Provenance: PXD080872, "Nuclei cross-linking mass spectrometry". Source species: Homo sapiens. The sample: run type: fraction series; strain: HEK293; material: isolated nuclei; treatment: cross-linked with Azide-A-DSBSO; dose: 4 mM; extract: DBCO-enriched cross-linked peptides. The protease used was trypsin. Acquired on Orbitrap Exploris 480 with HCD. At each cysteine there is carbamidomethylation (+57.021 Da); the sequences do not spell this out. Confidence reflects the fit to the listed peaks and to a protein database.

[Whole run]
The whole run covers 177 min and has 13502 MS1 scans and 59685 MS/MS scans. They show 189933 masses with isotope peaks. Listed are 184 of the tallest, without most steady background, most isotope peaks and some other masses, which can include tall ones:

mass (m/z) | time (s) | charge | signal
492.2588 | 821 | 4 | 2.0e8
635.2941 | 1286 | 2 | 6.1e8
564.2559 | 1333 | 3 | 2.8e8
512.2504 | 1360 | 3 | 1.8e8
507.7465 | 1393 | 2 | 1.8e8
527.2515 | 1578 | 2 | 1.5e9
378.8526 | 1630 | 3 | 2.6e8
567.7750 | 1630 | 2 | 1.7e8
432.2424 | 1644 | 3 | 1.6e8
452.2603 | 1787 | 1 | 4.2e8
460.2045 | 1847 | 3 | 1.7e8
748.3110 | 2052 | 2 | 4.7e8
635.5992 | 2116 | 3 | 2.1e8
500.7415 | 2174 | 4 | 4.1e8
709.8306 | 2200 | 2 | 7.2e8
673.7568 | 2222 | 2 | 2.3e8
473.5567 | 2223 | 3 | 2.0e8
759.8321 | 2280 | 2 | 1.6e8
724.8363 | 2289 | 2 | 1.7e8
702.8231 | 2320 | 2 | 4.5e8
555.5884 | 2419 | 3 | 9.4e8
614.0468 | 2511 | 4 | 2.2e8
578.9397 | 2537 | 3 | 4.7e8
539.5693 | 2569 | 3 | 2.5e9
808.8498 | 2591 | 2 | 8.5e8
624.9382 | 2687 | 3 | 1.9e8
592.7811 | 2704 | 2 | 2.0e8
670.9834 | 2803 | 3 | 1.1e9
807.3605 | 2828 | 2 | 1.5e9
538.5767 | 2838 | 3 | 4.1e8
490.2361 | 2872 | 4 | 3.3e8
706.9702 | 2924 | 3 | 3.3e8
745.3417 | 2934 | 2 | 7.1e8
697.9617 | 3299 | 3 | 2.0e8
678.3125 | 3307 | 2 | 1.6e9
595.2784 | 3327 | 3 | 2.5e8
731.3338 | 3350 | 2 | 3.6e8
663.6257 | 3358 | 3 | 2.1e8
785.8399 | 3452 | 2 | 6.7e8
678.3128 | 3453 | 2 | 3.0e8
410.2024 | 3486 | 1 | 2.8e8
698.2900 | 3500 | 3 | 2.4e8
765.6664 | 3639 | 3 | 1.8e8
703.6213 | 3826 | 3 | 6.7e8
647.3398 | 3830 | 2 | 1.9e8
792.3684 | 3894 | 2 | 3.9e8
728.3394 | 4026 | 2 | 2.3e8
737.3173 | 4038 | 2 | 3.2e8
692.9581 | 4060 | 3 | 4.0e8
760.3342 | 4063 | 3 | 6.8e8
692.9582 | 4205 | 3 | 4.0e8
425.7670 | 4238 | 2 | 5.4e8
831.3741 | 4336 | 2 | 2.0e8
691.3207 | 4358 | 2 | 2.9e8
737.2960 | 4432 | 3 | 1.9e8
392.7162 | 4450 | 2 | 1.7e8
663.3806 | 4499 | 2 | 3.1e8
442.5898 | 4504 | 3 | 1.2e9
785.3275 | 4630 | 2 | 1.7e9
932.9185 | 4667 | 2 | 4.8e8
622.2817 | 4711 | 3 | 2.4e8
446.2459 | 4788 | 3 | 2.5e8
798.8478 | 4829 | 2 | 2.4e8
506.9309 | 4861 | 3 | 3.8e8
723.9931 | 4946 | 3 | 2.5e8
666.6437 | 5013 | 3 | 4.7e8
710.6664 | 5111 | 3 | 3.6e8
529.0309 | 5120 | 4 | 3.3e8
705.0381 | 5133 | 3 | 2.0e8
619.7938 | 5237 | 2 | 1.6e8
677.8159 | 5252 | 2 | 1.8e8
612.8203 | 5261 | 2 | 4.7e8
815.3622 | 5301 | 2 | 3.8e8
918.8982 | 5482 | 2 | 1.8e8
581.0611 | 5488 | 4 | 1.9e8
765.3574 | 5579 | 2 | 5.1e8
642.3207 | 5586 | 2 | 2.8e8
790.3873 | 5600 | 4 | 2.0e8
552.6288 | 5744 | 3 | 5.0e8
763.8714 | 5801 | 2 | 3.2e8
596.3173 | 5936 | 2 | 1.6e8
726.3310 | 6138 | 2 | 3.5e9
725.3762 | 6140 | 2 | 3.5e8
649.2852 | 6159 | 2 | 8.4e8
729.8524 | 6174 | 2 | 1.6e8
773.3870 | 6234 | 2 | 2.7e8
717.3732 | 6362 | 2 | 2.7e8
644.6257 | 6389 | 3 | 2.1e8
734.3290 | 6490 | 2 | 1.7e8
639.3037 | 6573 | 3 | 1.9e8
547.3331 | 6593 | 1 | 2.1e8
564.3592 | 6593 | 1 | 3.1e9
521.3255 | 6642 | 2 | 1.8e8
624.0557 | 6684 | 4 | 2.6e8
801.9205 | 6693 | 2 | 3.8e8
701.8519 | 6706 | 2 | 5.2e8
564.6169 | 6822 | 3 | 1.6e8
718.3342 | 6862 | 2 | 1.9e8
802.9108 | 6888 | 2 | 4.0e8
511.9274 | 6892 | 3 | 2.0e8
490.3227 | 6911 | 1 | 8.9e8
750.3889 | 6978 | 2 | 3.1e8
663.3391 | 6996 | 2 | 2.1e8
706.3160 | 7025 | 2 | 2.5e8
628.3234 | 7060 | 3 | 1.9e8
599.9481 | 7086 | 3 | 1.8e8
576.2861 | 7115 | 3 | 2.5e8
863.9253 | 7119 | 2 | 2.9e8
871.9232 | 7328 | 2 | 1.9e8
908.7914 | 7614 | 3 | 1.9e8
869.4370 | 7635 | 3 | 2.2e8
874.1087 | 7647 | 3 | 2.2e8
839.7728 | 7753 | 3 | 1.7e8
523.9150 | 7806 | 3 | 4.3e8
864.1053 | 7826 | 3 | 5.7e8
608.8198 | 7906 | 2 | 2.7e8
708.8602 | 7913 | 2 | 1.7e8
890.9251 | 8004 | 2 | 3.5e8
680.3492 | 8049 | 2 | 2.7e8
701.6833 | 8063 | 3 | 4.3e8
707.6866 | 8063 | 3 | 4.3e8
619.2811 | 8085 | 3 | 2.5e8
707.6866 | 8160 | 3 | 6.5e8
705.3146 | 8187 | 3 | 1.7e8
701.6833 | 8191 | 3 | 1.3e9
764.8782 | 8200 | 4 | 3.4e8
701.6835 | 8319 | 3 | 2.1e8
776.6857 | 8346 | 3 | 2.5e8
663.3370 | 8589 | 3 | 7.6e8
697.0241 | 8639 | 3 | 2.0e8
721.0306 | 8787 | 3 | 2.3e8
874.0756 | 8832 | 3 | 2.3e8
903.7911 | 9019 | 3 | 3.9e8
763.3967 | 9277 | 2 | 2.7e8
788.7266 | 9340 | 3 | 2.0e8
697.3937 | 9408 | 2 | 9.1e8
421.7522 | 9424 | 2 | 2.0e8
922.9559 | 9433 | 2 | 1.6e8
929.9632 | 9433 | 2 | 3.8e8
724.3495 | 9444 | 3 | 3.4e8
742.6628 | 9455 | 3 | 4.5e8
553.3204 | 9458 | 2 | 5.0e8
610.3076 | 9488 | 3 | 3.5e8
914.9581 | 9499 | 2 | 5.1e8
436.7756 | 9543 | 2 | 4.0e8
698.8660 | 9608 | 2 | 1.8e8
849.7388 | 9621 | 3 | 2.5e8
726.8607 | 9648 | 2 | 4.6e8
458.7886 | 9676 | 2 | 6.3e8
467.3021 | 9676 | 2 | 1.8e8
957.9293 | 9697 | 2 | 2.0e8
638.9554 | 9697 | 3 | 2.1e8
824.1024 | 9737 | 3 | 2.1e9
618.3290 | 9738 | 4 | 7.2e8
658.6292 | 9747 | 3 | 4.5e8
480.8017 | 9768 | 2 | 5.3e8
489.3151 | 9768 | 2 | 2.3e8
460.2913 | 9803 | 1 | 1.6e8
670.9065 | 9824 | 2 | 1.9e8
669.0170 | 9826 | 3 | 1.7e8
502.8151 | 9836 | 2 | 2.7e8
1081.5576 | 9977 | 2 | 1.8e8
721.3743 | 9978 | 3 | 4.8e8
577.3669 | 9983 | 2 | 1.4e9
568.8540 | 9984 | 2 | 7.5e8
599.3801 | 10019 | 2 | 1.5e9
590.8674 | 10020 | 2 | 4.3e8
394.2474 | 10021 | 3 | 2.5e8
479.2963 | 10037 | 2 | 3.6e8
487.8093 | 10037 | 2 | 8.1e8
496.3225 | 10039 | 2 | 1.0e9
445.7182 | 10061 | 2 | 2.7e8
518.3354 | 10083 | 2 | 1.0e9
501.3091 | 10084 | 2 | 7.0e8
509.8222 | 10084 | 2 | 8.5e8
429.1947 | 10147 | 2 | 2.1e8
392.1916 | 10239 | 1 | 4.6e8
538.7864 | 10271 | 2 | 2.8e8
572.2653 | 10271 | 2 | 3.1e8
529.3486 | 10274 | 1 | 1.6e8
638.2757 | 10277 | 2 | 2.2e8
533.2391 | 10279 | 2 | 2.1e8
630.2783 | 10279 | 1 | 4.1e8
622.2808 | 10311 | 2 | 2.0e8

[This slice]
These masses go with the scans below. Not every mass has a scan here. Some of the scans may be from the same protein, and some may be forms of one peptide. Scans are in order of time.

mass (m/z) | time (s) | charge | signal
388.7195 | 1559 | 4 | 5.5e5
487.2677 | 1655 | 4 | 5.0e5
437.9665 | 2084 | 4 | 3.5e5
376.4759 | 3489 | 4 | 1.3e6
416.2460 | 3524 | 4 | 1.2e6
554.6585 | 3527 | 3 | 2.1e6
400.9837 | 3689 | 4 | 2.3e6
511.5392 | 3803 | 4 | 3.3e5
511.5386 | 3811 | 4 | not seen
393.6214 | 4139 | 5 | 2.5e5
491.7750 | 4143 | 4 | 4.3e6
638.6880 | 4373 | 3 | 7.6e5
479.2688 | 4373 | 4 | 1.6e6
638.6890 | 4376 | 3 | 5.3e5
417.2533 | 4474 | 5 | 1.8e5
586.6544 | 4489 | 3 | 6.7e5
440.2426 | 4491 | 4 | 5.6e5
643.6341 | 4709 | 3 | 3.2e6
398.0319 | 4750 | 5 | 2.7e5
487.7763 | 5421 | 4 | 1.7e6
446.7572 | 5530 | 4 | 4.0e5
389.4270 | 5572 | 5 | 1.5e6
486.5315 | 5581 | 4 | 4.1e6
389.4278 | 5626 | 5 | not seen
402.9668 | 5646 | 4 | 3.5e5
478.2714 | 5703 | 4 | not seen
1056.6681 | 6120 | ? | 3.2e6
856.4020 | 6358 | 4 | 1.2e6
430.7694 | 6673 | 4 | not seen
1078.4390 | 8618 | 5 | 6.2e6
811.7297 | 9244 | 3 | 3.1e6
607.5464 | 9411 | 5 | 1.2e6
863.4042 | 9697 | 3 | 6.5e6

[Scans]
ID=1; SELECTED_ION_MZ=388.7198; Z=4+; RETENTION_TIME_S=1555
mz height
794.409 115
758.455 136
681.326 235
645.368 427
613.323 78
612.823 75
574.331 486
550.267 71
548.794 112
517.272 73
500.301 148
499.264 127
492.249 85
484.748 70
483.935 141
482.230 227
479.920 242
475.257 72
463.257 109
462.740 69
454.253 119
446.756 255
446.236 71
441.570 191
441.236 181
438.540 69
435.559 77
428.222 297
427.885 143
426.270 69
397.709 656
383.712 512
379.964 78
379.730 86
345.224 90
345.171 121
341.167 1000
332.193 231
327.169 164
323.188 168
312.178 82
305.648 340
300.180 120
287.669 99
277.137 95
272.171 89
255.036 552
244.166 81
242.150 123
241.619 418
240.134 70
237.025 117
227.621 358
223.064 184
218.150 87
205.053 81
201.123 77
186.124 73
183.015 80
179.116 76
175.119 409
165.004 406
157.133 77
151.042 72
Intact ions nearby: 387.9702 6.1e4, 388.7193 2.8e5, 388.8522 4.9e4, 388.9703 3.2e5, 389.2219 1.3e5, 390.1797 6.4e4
Best hit: RMGHAGAIIAGGKGGAK, probability 99%
From: Succinate--CoA ligase [ADP/GDP-forming] subunit alpha, mitochondrial (SUCLG1, P53597)
Explained peaks:
186.12: internal GK
201.12: y2-17
218.15: y2
241.62: b4(2+)
242.15: internal GAI
277.14: b5(2+)
287.67: y7(2+)
305.65: b6(2+)
323.19: y8(2+)
332.19: y4
341.17: b7(2+)
345.17: b3
379.73: y9(2+)
397.71: b8(2+)
454.25: b9(2+)
482.23: b4
500.30: y12(2+)
574.33: y7
645.37: y8
681.33: b7
758.46: y9
794.41: b8

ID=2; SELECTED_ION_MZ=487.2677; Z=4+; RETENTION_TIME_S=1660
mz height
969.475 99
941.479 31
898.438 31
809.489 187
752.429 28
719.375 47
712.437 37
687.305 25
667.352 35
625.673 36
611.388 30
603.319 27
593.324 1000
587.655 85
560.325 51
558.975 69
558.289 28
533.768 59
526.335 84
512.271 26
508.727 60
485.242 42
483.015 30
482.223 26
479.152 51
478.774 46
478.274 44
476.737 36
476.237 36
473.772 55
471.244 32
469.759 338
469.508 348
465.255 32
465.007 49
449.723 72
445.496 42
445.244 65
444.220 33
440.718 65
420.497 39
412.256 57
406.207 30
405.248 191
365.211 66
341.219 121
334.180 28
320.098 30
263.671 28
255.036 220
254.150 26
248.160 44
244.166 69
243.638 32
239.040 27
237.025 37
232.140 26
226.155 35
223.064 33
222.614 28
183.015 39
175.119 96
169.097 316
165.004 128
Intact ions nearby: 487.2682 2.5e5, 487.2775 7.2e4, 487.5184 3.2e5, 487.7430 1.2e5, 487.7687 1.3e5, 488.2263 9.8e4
Best hit: APPSRTPQSGSAPTAKAPPK, probability 99%
From: Coiled-coil and C2 domain-containing protein 1A (CC2D1A, Q6P1N0)
Explained peaks:
169.10: b2
226.16: y2-18
244.17: y2
341.22: y3
405.25: y8(2+)
412.26: y4
445.24: y18(4+)
445.50: y18(4+)+i
469.51: y19(4+)
469.76: y19(4+)+i
483.02: p-17(4+)
512.27: b16(3+)
533.77: b11(2+)
593.32: y18(3+)
611.39: y6
625.67: y19(3+)
667.35: internal PSRTPQ
712.44: y7
809.49: y8

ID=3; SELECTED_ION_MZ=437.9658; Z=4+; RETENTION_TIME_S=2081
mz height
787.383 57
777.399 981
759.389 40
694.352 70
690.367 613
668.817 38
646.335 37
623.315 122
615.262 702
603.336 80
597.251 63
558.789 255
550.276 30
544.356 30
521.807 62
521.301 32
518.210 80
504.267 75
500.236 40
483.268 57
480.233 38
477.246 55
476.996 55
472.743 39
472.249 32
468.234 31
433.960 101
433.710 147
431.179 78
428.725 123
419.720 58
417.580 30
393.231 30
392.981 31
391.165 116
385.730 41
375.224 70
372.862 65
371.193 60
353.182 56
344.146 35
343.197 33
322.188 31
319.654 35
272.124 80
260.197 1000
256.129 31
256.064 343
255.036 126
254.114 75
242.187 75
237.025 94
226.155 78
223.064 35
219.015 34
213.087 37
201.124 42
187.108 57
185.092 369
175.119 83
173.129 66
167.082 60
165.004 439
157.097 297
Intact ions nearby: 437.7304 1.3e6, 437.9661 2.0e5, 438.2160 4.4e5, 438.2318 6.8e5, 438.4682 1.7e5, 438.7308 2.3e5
Best hit: RM(+15.99)NTNPSRGPYHFR, probability 60%; else another sequence or form, probability 40%
From: Large ribosomal subunit protein uL13 (RPL13A, P40429), if the peptide is right
Explained peaks:
175.12: y1
322.19: y2
372.86: y9(3+)
433.71: p-17(4+)
433.96: p-17(4+)+i
550.28: y9-17(2+)
558.79: y9(2+)
615.26: b5-18

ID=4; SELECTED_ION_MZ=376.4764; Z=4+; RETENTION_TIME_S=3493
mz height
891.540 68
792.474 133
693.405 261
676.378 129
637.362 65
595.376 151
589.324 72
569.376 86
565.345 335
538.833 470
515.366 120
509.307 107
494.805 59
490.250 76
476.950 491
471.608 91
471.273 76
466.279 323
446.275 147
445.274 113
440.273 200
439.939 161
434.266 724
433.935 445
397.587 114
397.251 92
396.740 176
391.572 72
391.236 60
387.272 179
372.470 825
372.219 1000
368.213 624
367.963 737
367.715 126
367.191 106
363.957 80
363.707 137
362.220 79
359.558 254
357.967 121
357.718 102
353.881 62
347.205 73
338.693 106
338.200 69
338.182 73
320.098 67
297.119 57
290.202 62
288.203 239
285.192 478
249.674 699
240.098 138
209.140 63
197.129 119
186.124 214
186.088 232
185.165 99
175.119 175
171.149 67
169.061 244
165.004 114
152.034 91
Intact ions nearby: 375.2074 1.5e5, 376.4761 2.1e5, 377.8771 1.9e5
Best hit: GQQIGKVVQVYRK, probability 99%
From: Ribosomal protein uL24-like (RPL26L1, Q9UNX3) (or a close relative)
Explained peaks:
169.06: b2-17
186.09: b2
285.19: internal GKV
297.12: b3-17
338.69: y5-17(2+)
347.21: y5(2+)
359.56: y9(3+)
362.22: y12(4+)
372.22: p-17(4+)
372.47: p-17(4+)+i
396.74: y6(2+)
397.25: y10(3+)
397.59: y10(3+)+i
439.94: y11(3+)
440.27: y11(3+)+i
446.28: y7(2+)
466.28: y3
538.83: y9(2+)
565.35: y4
595.38: y10(2+)
676.38: y5-17
693.41: y5
792.47: y6
891.54: y7

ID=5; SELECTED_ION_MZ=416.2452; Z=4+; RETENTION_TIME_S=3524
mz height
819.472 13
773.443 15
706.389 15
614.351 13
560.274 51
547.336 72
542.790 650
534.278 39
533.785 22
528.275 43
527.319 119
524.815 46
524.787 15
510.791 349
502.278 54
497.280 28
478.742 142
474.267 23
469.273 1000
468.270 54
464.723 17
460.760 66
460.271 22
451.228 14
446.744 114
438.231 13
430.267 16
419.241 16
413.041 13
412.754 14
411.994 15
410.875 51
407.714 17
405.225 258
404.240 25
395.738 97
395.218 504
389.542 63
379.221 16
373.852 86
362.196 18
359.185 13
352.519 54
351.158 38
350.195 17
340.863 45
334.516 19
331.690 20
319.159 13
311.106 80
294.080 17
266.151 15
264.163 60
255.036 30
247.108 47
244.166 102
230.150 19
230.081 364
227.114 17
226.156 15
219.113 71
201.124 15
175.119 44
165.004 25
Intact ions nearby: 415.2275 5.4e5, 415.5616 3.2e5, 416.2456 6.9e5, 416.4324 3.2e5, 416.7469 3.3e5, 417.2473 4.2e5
Best hit: KTPSKPPAQLSPSVPK, probability 90%
From: DNA repair protein XRCC1 (XRCC1, P18887)
Explained peaks:
226.16: y2-18
230.15: b2
244.17: y2
264.16: y5(2+)
379.22: b11(3+)
404.24: b8(2+)
430.27: y4
468.27: b9(2+)
524.82: b10(2+)
527.32: y5
614.35: y6

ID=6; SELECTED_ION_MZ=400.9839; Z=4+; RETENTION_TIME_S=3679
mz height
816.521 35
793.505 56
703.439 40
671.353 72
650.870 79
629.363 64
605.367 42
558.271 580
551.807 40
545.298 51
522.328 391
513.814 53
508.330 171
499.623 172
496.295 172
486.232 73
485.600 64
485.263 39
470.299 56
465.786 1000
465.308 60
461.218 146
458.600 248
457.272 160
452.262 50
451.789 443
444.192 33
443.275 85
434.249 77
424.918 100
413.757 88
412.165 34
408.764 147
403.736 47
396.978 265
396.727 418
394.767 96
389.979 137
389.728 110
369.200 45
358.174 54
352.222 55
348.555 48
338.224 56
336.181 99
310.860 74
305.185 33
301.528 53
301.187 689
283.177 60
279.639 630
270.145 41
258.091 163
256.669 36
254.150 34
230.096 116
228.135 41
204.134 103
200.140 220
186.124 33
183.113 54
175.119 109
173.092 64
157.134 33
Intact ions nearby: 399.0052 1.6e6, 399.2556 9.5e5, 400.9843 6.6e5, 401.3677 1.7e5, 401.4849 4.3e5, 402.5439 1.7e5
Best hit: NLKRPIAHLPCPGK, probability 99%
From: Chromatin assembly factor 1 subunit B (CHAF1B, Q13112)
Explained peaks:
186.12: y2-18
200.14: a2
204.13: y2
228.14: b2
230.10: internal PC-28
256.67: b4(2+)
258.09: internal PC
270.15: y7(3+)
279.64: y5(2+)
283.18: y3-18
301.19: y3
310.86: b8(3+)
336.18: y6(2+)
348.56: b9(3+)
396.73: p-17(4+)
396.98: p-17(4+)+i
412.17: internal PCPG
434.25: b11(3+)
444.19: y4-17
457.27: b8-17(2+)
458.60: y12(3+)
461.22: y4
465.79: b8(2+)
496.30: y13(3+)
513.81: b9-17(2+)
522.33: b9(2+)
545.30: y10(2+)
558.27: y5
650.87: b11(2+)
671.35: y6
793.51: b7

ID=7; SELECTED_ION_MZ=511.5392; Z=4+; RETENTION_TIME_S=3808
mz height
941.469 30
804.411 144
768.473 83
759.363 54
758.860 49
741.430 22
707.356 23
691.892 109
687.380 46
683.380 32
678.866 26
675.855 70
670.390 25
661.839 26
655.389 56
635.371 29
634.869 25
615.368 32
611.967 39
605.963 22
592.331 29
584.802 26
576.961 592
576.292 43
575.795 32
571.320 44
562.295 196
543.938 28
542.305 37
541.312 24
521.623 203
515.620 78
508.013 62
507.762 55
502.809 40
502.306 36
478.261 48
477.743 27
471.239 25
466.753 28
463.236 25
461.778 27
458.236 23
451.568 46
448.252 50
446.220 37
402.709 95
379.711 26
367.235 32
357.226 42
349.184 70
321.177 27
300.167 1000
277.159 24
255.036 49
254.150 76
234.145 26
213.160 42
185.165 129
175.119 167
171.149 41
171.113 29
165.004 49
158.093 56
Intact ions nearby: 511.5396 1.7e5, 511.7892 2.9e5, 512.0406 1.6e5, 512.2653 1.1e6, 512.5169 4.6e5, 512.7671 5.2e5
Best hit: KVNQTVAALKTNNVNVSSR, probability 99%
From: Ribonuclease H2 subunit B (RNASEH2B, Q5TBB1)
Explained peaks:
158.09: y1-17
175.12: y1
277.16: b5-18(2+)
349.18: y3
448.25: y4
562.30: y5
571.32: b5
634.87: b12(2+)
635.37: b12(2+)+i
670.39: b6
678.87: y13-17(2+)
683.38: b13-17(2+)
687.38: y13(2+)
691.89: b13(2+)
741.43: b7

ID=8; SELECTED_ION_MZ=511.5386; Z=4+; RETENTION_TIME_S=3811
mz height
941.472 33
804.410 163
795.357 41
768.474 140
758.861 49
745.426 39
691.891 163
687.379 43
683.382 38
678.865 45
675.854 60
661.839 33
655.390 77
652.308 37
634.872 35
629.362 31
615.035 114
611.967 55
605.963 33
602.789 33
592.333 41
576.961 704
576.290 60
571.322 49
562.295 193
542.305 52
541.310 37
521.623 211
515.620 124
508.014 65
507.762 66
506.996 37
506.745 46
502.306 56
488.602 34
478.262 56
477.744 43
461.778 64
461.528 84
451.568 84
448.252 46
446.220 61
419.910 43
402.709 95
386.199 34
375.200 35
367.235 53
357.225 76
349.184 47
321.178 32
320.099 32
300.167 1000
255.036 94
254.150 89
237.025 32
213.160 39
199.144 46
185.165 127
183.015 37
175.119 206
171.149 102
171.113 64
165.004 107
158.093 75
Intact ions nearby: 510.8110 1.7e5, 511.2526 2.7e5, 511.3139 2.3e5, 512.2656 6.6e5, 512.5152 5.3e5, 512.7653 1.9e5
The same precursor as scan 7 and at about the same time. The peaks in common include scan 7's b5, b12(2+), b13(2+), y1, y3, y4, y5 and y13(2+).
Best hit: KVNQTVAALKTNNVNVSSR, probability 90%
From: Ribonuclease H2 subunit B (RNASEH2B, Q5TBB1)
Explained peaks:
158.09: y1-17
175.12: y1
349.18: y3
448.25: y4
562.30: y5
571.32: b5
634.87: b12(2+)
678.87: y13-17(2+)
683.38: b13-17(2+)
687.38: y13(2+)
691.89: b13(2+)

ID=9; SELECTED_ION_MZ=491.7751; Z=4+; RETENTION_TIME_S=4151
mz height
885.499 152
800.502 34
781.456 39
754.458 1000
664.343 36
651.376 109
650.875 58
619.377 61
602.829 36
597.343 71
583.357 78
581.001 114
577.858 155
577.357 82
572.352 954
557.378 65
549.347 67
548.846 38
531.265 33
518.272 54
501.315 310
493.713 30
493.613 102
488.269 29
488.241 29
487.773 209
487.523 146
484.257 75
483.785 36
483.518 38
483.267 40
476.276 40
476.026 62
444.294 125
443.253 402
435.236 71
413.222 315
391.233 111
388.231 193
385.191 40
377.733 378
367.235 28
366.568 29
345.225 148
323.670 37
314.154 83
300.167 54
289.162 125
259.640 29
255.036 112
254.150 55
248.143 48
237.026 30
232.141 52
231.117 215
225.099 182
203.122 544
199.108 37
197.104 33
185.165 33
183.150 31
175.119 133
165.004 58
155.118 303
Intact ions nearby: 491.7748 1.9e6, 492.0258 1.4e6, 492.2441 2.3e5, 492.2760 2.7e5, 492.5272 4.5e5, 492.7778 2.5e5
Best hit: HSPLTQM(+15.99)GPAKDKLVIGR, probability 99%
From: Small ribosomal subunit protein bS1m (MRPS28, Q9Y2Q9)
Explained peaks:
175.12: y1
197.10: a2
225.10: b2
232.14: y2
259.64: b5-18(2+)
323.67: b6-18(2+)
345.23: y3
435.24: b4
444.29: y4
487.52: p-17(4+)
487.77: p-17(4+)+i
518.27: b5-18
548.85: y10(2+)
557.38: y5
577.36: y11(2+)
650.88: y12(2+)
664.34: b6
800.50: y7

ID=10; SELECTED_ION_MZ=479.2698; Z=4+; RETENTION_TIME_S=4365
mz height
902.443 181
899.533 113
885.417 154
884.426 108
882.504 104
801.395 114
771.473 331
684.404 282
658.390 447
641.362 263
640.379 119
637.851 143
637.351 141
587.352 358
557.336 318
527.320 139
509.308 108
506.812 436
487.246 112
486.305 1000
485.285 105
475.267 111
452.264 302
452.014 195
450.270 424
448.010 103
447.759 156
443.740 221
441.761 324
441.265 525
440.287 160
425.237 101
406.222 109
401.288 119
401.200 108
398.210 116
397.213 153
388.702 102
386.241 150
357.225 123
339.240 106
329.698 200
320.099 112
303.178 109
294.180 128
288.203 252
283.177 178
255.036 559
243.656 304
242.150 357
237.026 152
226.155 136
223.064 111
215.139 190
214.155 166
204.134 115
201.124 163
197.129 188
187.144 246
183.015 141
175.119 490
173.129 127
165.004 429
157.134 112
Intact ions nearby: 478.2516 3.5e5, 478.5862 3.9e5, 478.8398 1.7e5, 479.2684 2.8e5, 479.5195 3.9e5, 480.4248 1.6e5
Best hit: KPLTSNCTIQIATPGKGK, probability 99%
From: WD repeat-containing protein 43 (WDR43, Q15061)
Explained peaks:
187.14: internal LT-28
197.13: internal LT-18
204.13: y2
214.16: internal IQ-28
215.14: internal LT
226.16: b2
242.15: internal IQ
243.66: y5(2+)
283.18: internal PGK
294.18: y6(2+)
329.70: y7(2+)
339.24: b3
386.24: y8(2+)
401.20: b7(2+)
425.24: y12(3+)
440.29: b4
441.27: y9-18(2+)
441.76: y9-17(2+)
450.27: y9(2+)
486.31: y5
506.81: y10(2+)
509.31: b5-18
527.32: b5
557.34: y11(2+)
587.35: y6
637.35: y12(2+)
637.85: y12(2+)+i
640.38: y7-18
641.36: b6
658.39: y7
771.47: y8
801.40: b7
882.50: y9-17
884.43: b8-18
885.42: b8-17
899.53: y9
902.44: b8

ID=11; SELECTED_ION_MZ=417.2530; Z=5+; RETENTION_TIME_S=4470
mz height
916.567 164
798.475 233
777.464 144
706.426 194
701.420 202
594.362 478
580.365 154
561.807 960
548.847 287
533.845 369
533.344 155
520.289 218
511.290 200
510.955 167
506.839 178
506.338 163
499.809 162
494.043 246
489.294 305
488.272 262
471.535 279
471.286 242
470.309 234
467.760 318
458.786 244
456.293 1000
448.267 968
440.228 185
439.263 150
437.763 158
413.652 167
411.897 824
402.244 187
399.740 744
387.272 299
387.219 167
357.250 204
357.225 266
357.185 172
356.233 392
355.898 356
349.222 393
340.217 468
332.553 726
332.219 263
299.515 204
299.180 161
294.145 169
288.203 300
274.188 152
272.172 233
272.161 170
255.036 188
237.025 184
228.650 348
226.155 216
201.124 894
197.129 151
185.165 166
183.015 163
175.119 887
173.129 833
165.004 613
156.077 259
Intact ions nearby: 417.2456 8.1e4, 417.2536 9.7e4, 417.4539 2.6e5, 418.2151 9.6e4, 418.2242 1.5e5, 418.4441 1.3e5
Best hit: SLAPKKPPTGPLPPSKEPLK, probability 90%
From: Protein PRRC2A (PRRC2A, P48634)
Explained peaks:
173.13: a2
201.12: b2
272.16: b3
299.18: y8(3+)
357.25: y3
399.74: y7(2+)
413.65: p-18(5+)
439.26: y8-18(2+)
448.27: y8(2+)
489.29: b10(2+)
594.36: b12(2+)
701.42: y6
798.48: y7

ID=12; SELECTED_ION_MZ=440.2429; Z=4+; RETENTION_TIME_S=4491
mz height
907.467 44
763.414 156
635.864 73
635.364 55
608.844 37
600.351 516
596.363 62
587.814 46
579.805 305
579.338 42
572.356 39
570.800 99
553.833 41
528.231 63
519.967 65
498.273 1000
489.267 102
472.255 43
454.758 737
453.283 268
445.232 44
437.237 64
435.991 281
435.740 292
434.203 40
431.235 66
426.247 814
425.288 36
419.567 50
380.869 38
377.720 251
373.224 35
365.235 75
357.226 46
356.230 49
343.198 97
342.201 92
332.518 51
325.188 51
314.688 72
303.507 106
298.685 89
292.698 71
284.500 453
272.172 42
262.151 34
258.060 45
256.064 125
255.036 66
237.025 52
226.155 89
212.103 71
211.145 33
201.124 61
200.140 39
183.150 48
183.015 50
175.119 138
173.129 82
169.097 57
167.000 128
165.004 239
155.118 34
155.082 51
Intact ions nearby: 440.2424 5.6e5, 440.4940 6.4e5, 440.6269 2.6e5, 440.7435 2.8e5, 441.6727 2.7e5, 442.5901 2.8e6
Best hit: KPNIFYSGPASPARPR, probability 99%
From: ATPase family AAA domain-containing protein 2 (ATAD2, Q6PL18)
Explained peaks:
155.08: internal GP
169.10: internal PA
175.12: y1
212.10: internal PN
226.16: b2
272.17: y2
284.50: y8(3+)
298.69: y5(2+)
303.51: y9(3+)
325.19: internal PNI
332.52: y10(3+)
342.20: y6(2+)
377.72: y7(2+)
425.29: a4
426.25: y8(2+)
435.74: p-18(4+)
435.99: p-18(4+)+i
445.23: b8-18(2+)
453.28: b4
454.76: y9(2+)
472.26: internal PNIF
489.27: y10-18(2+)
498.27: y10(2+)
570.80: y11-18(2+)
572.36: a5
579.34: y5-17
579.81: y11(2+)
596.36: y5
600.35: b5
763.41: b6
907.47: b8

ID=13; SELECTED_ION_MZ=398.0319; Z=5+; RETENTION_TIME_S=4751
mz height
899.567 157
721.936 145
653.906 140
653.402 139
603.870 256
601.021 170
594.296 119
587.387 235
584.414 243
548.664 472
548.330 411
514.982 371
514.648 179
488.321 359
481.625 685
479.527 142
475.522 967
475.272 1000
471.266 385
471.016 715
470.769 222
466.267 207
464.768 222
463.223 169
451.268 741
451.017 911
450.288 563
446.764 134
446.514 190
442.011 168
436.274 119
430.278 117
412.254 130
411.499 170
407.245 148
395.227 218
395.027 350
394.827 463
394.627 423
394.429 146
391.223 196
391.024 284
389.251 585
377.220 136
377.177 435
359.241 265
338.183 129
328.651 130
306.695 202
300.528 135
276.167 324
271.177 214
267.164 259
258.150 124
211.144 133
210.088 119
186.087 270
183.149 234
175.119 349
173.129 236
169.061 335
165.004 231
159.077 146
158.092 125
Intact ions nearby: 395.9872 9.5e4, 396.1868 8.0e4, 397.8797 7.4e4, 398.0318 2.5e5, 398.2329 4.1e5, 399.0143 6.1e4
Best hit: ANGTTVHVGIHPSKVVITR, probability 99%
From: Ribosomal protein uL24-like (RPL26L1, Q9UNX3) (or a close relative)
Explained peaks:
158.09: a2
169.06: b2-17
175.12: y1
186.09: b2
276.17: y2
300.53: y8(3+)
338.18: internal TVH
389.25: y3
394.43: p-18(5+)
394.63: p-17(5+)
394.83: p-17(5+)+i
395.03: p-17(5+)+2i
395.23: p-17(5+)+3i
412.25: internal PSKV
450.29: y8(2+)
481.63: y13(3+)
488.32: y4
514.65: y14(3+)
548.33: y15(3+)
548.66: y15(3+)+i
587.39: y5
601.02: y17(3+)
603.87: y11(2+)
653.40: y12(2+)
653.91: y12(2+)+i
721.94: y13(2+)
899.57: y8

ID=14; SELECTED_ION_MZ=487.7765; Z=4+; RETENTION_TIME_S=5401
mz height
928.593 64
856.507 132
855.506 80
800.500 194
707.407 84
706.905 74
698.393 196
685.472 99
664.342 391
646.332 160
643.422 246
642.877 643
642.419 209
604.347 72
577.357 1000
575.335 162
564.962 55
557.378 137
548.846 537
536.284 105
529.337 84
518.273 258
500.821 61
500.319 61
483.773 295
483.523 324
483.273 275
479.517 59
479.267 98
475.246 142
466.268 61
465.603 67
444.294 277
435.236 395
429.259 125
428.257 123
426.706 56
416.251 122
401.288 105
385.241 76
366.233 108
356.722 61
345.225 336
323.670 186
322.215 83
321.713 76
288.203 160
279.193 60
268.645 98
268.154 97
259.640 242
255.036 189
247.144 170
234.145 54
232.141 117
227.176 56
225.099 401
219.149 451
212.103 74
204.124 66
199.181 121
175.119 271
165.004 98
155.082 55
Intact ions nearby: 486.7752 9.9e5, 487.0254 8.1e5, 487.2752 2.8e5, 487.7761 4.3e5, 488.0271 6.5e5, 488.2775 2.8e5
Compared with scan 9, the neutral mass is about 15.99 Da lighter. Shared peaks include that scan's y1, y2, y3, y4, y5, y7, y10(2+) and y11(2+). Moved by the same mass, divided by the ion's charge: scan 9's y12(2+) to 642.88.
Best hit: HSPLTQMGPAKDKLVIGR, probability 99%
From: Small ribosomal subunit protein bS1m (MRPS28, Q9Y2Q9)
Explained peaks:
155.08: internal GP
175.12: y1
225.10: b2
232.14: y2
259.64: b5-18(2+)
268.65: b5(2+)
279.19: y5(2+)
323.67: b6-18(2+)
345.23: y3
366.23: y10(3+)
385.24: y11(3+)
426.71: b8(2+)
435.24: b4
444.29: y4
483.27: p-18(4+)
483.52: p-17(4+)
483.77: p-17(4+)+i
500.32: y9(2+)
500.82: y9(2+)+i
518.27: b5-18
536.28: b5
548.85: y10(2+)
557.38: y5
575.34: y16(3+)
577.36: y11(2+)
604.35: y17(3+)
642.88: y12(2+)
646.33: b6-18
664.34: b6
685.47: y6
698.39: y13-17(2+)
706.91: y13(2+)
707.41: y13(2+)+i
800.50: y7
928.59: y8

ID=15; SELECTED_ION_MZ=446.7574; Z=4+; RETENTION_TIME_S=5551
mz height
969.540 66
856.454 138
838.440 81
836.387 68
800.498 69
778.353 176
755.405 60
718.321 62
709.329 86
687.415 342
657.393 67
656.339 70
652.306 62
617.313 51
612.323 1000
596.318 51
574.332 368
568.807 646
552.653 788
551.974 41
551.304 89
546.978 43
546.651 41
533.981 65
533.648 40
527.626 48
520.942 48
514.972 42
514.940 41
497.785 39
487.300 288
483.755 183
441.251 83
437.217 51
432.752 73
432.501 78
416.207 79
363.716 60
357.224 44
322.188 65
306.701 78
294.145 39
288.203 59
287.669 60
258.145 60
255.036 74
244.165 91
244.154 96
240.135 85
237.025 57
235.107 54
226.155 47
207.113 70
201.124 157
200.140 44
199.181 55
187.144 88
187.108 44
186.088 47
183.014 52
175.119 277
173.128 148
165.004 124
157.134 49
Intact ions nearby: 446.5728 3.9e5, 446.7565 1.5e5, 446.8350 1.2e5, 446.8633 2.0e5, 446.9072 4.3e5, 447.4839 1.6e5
Best hit: GAGGQGKLDVTILSPSRK, probability 90%
From: Filamin-B (FLNB, O75369)
Explained peaks:
186.09: b3
244.15: y4(2+)
287.67: y5(2+)
432.50: y17(4+)
432.75: y17(4+)+i
483.76: b11-18(2+)
487.30: y4
533.65: y15(3+)
533.98: y15(3+)+i
552.65: y16(3+)
574.33: y5
687.42: y6
800.50: y7

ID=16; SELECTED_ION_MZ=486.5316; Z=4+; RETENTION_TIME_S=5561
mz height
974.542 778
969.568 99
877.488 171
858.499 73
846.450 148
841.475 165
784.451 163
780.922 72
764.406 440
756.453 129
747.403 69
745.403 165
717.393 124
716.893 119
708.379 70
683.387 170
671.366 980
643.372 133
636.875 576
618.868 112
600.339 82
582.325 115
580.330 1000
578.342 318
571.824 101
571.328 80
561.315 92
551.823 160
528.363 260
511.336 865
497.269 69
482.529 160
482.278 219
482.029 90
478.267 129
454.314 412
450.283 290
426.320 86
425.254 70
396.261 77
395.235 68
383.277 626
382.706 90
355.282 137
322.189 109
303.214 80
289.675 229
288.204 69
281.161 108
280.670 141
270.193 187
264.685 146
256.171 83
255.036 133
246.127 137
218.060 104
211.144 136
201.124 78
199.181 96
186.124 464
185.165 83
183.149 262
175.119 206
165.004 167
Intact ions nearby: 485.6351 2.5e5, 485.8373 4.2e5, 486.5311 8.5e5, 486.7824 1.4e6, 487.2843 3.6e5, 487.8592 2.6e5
Best hit: RLIAGCIGKPLGEQFRK, probability 99%
From: Exportin-5 (XPO5, Q9HAV4)
Explained peaks:
183.15: internal PL-28
186.12: internal GK
211.14: internal PL
218.06: internal GC
256.17: b5(2+)
270.19: b2
281.16: y4-17(2+)
289.68: y4(2+)
303.21: y2
355.28: a3
382.71: y6(2+)
383.28: b3
396.26: internal IGKP
426.32: a4
450.28: y3
454.31: b4
478.27: y12(3+)
482.03: p-18(4+)
482.28: p-17(4+)
482.53: p-17(4+)+i
497.27: y13(3+)
511.34: b5
551.82: y9(2+)
561.32: y4-17
571.33: y10-18(2+)
571.82: y10-17(2+)
578.34: y4
580.33: y10(2+)
618.87: b12(2+)
636.88: y11(2+)
643.37: a6
671.37: b6
683.39: b13(2+)
708.38: y12-17(2+)
716.89: y12(2+)
717.39: y12(2+)+i
745.40: y13(2+)
756.45: a7
764.41: y6
780.92: y14(2+)
784.45: b7
841.48: b8
877.49: y7
969.57: b9
974.54: y8

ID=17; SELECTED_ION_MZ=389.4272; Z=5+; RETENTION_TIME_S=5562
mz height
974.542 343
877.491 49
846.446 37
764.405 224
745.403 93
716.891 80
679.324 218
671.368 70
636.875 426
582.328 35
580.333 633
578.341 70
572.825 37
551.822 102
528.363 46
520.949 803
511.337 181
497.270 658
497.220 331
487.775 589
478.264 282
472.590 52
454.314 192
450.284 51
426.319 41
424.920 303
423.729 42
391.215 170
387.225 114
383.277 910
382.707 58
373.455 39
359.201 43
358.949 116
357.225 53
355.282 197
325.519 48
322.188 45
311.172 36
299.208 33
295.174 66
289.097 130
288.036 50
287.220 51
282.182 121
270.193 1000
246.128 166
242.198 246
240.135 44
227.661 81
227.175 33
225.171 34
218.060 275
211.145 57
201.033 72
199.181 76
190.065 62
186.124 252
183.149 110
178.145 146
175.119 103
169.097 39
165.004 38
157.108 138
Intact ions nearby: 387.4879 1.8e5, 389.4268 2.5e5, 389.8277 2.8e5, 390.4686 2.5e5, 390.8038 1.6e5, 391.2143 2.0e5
Same neutral mass as scan 16, in a different charge state and at about the same time. The peaks in common include scan 16's y8, y9(2+), y10(2+), y11(2+), y12(2+), y12(3+), y13(2+) and y13(3+).
Best hit: RLIAGCIGKPLGEQFRK, probability 99%
From: Exportin-5 (XPO5, Q9HAV4)
Explained peaks:
183.15: internal PL-28
186.12: internal GK
190.07: internal GC-28
199.18: internal LI-28
211.15: internal PL
218.06: internal GC
227.18: internal LI
227.66: b4(2+)
242.20: a2
270.19: b2
289.10: internal AGC
299.21: internal IGK
325.52: y8(3+)
355.28: a3
382.71: y6(2+)
383.28: b3
387.23: y10(3+)
424.92: y11(3+)
426.32: a4
450.28: y3
454.31: b4
478.26: y12(3+)
487.78: y8(2+)
497.27: y13(3+)
511.34: b5
520.95: y14(3+)
551.82: y9(2+)
578.34: y4
580.33: y10(2+)
636.88: y11(2+)
671.37: b6
716.89: y12(2+)
745.40: y13(2+)
764.41: y6
877.49: y7
974.54: y8

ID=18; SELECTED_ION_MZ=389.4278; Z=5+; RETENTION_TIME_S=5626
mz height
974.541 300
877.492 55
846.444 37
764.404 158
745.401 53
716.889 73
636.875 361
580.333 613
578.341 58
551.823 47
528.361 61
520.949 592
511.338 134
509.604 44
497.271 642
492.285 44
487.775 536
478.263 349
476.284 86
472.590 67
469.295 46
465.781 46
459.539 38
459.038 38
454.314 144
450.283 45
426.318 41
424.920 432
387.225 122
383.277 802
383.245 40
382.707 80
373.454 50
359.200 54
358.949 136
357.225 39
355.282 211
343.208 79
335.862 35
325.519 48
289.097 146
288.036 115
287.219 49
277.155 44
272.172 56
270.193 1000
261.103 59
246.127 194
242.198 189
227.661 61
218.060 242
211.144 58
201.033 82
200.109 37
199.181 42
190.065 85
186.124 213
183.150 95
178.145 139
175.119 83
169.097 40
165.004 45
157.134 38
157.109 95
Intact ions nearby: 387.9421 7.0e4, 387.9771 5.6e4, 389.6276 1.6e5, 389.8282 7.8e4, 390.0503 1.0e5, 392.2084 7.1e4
The same precursor as scan 17. Shared peaks include scan 17's y10(3+), y11(2+), y11(3+), y12(2+), y12(3+), y13(2+), y13(3+) and y14(3+).
Best hit: RLIAGCIGKPLGEQFRK, probability 99%
From: Exportin-5 (XPO5, Q9HAV4)
Explained peaks:
183.15: internal PL-28
186.12: internal GK
190.07: internal GC-28
211.14: internal PL
218.06: internal GC
227.66: b4(2+)
242.20: a2
270.19: b2
289.10: internal AGC
325.52: y8(3+)
355.28: a3
382.71: y6(2+)
383.28: b3
387.23: y10(3+)
424.92: y11(3+)
426.32: a4
450.28: y3
454.31: b4
476.28: b9-18(2+)
478.26: y12(3+)
487.78: y8(2+)
497.27: y13(3+)
511.34: b5
520.95: y14(3+)
551.82: y9(2+)
578.34: y4
580.33: y10(2+)
636.88: y11(2+)
716.89: y12(2+)
745.40: y13(2+)
764.40: y6
877.49: y7
974.54: y8

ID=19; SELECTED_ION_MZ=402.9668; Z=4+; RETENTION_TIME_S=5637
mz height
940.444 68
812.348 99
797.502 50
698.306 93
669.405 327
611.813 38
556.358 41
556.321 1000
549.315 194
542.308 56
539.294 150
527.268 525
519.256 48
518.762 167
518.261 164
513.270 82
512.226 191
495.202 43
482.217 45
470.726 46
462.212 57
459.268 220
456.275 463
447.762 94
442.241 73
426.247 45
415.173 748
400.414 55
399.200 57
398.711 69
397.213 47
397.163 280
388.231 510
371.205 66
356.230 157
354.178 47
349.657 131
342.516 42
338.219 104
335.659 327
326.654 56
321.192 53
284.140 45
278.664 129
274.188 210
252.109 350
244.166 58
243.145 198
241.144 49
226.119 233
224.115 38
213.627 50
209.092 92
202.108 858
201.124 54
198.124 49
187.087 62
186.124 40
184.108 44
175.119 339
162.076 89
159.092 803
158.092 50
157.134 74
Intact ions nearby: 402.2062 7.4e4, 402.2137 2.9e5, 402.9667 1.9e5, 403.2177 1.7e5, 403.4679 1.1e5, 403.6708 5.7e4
Best hit: HNYPWNKLPANVR, probability 99%
From: Protein FAM91A1 (FAM91A1, Q658Y4)
Explained peaks:
158.09: y1-17
159.09: imm. W
175.12: y1
224.12: a2
243.15: internal NK
252.11: b2
274.19: y2
278.66: y5(2+)
284.14: internal PW
349.66: b5(2+)
356.23: internal NKL
371.21: y3-17
388.23: y3
397.16: b3-18
398.71: p-17(4+)
415.17: b3
442.24: y4-17
447.76: y8-17(2+)
456.28: y8(2+)
459.27: y4
462.21: b7-17(2+)
470.73: b7(2+)
495.20: b4-17
512.23: b4
518.26: b8-18(2+)
518.76: b8-18(2+)+i
527.27: b8(2+)
539.29: y5-17
542.31: internal WNKL
549.32: y9(2+)
556.32: y5
669.41: y6
698.31: b5
797.50: y7
812.35: b6
940.44: b7

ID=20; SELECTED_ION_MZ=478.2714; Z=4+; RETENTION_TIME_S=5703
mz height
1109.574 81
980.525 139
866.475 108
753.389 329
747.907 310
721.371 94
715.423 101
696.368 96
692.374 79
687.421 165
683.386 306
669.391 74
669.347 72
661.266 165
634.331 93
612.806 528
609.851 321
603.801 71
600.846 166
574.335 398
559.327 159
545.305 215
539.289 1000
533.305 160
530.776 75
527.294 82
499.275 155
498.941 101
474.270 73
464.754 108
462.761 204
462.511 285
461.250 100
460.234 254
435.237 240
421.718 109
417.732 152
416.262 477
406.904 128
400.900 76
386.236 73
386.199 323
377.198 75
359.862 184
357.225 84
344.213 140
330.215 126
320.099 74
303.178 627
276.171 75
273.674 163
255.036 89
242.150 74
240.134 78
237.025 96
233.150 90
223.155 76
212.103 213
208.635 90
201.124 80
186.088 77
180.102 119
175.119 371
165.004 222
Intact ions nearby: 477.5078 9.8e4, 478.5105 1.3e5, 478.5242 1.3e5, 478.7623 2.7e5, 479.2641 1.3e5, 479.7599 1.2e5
Best hit: (+42.01)-SKKPPNRPGITFEIGAR, probability 95%
From: PHD finger protein 20-like protein 1 (PHF20L1, A8MW92)
Explained peaks:
175.12: y1
208.64: y4(2+)
240.13: b2-18
242.15: b4(2+)
303.18: y3
386.24: b3
406.90: b11(3+)
416.26: y4
474.27: b8(2+)
498.94: b13(3+)
499.28: b13(3+)+i
527.29: y5-18
545.31: y5
559.33: b10(2+)
600.85: b11-18(2+)
609.85: b11(2+)
683.39: b12(2+)
692.37: y6
747.91: b13(2+)

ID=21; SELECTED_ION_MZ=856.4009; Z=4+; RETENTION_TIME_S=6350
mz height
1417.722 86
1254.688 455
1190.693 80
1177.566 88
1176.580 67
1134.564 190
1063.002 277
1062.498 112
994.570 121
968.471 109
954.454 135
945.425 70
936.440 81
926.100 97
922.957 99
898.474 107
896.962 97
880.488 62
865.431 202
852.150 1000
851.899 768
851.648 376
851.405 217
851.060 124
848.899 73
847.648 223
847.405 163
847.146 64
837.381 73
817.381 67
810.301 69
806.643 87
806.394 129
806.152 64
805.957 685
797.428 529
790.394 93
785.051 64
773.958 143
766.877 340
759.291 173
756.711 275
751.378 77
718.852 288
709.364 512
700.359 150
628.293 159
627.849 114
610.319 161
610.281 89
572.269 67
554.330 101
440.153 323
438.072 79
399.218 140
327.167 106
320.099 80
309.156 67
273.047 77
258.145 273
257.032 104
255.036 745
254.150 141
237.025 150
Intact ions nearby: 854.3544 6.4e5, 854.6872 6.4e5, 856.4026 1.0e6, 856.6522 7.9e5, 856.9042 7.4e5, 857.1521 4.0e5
Best hit: not identified

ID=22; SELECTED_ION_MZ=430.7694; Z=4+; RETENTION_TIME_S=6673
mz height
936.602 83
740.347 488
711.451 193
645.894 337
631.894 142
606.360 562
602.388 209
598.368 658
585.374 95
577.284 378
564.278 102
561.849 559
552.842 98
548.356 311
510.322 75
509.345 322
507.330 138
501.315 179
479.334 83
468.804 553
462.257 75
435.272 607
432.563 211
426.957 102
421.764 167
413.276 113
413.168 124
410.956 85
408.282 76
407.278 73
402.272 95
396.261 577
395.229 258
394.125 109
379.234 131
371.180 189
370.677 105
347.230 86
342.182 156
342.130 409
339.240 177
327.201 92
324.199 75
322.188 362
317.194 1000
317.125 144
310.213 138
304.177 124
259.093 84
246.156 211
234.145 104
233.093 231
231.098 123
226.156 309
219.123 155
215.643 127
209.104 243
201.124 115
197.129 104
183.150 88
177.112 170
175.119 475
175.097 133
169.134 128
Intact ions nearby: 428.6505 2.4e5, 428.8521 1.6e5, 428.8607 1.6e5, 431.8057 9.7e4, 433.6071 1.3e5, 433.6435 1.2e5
Best hit: KAPVISSTPKLPALAAR, probability 99%
From: ATPase MORC2 (MORC2, Q9Y6X9)
Explained peaks:
169.13: internal PV-28
175.12: y1
197.13: internal PV
201.12: internal IS
215.64: y4(2+)
226.16: internal PK
246.16: y2
310.21: internal PVI
317.19: y3
327.20: internal TPK
339.24: internal PKL
379.23: b4-17
396.26: b4
468.80: y9(2+)
501.32: y5
507.33: internal PKLPA
509.35: b5
510.32: y10-18(2+)
552.84: b11-18(2+)
561.85: b11(2+)
598.37: y6
606.36: y12(2+)
645.89: b13(2+)
711.45: y7
936.60: y9

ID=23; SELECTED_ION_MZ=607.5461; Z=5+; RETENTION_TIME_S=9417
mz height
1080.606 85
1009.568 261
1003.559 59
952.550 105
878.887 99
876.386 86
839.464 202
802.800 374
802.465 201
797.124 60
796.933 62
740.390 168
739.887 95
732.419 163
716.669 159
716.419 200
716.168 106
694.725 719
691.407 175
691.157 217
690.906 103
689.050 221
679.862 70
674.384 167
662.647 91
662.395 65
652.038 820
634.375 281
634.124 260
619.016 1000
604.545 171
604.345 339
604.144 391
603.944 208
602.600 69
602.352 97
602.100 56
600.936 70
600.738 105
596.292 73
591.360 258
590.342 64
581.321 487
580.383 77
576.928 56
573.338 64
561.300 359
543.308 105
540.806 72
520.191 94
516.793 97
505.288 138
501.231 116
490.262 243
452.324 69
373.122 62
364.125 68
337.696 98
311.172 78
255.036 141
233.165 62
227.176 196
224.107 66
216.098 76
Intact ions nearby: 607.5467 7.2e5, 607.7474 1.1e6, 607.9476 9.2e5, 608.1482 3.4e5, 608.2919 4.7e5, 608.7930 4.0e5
Best hit: GDTNIKPILQVINIRPITTGNSPPRYR, probability 90%
From: Replication protein A 70 kDa DNA-binding subunit (RPA1, P27694)
Explained peaks:
216.10: internal TN
227.18: internal IL
452.32: internal IKPI
501.23: b5
540.81: b10(2+)
543.31: y14(3+)
581.32: y15(3+)
590.34: b11(2+)
603.94: p-18(5+)
604.14: p-17(5+)
604.35: p-17(5+)+i
604.55: p-17(5+)+2i
619.02: y16(3+)
652.04: y17(3+)
679.86: y12(2+)
694.73: y18(3+)
732.42: y19(3+)
802.47: y21(3+)
802.80: y21(3+)+i
839.46: b8
952.55: b9
1080.61: b10

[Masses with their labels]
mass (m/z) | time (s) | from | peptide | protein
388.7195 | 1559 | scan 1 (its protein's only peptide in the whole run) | RMGHAGAIIAGGKGGAK | SUCLG1 (rests on one peptide)
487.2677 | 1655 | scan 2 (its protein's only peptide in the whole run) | APPSRTPQSGSAPTAKAPPK | CC2D1A (rests on one peptide)
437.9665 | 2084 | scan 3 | RM(+15.99)NTNPSRGPYHFR (uncertain) | RPL13A, if the peptide is right
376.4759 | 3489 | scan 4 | GQQIGKVVQVYRK | RPL26L1 (or a close relative)
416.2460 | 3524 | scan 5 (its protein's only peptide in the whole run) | KTPSKPPAQLSPSVPK | XRCC1 (rests on one peptide)
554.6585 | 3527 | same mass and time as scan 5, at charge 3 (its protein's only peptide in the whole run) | KTPSKPPAQLSPSVPK | XRCC1 (rests on one peptide)
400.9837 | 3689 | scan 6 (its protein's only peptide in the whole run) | NLKRPIAHLPCPGK | CHAF1B (rests on one peptide)
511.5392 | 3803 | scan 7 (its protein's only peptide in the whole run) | KVNQTVAALKTNNVNVSSR | RNASEH2B (rests on one peptide)
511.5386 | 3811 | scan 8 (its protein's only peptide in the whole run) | KVNQTVAALKTNNVNVSSR | RNASEH2B (rests on one peptide)
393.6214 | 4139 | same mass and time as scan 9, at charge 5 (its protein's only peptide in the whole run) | HSPLTQM(+15.99)GPAKDKLVIGR | MRPS28 (rests on one peptide)
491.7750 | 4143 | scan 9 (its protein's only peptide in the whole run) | HSPLTQM(+15.99)GPAKDKLVIGR | MRPS28 (rests on one peptide)
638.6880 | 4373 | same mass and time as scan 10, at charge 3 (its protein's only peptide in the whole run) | KPLTSNCTIQIATPGKGK | WDR43 (rests on one peptide)
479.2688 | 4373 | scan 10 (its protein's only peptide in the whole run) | KPLTSNCTIQIATPGKGK | WDR43 (rests on one peptide)
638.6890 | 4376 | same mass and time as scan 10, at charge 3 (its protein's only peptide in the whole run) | KPLTSNCTIQIATPGKGK | WDR43 (rests on one peptide)
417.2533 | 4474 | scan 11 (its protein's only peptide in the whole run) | SLAPKKPPTGPLPPSKEPLK | PRRC2A (rests on one peptide)
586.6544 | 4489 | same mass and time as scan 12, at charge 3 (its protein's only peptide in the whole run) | KPNIFYSGPASPARPR | ATAD2 (rests on one peptide)
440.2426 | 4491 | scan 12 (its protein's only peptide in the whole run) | KPNIFYSGPASPARPR | ATAD2 (rests on one peptide)
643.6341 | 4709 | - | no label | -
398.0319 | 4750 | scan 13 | ANGTTVHVGIHPSKVVITR | RPL26L1 (or a close relative)
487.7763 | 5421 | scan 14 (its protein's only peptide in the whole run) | HSPLTQMGPAKDKLVIGR | MRPS28 (rests on one peptide)
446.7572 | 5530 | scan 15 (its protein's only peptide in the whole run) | GAGGQGKLDVTILSPSRK | FLNB (rests on one peptide)
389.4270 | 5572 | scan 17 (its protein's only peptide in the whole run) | RLIAGCIGKPLGEQFRK | XPO5 (rests on one peptide)
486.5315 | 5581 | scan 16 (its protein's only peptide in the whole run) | RLIAGCIGKPLGEQFRK | XPO5 (rests on one peptide)
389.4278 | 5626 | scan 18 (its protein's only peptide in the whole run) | RLIAGCIGKPLGEQFRK | XPO5 (rests on one peptide)
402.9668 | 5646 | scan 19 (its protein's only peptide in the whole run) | HNYPWNKLPANVR | FAM91A1 (rests on one peptide)
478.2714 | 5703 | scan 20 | (+42.01)-SKKPPNRPGITFEIGAR | PHF20L1
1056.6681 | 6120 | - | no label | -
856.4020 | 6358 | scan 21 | no label | -
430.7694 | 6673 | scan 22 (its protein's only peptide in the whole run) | KAPVISSTPKLPALAAR | MORC2 (rests on one peptide)
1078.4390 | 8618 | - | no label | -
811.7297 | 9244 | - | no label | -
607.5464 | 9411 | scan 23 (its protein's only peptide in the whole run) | GDTNIKPILQVINIRPITTGNSPPRYR | RPA1 (rests on one peptide)
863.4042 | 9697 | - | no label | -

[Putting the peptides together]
- Scans 4 and 13: 2 peptides of Ribosomal protein uL24-like (RPL26L1, Q9UNX3). These scans cover residues 64-76 and 90-108 of its 145 residues. Each could also come from a close relative.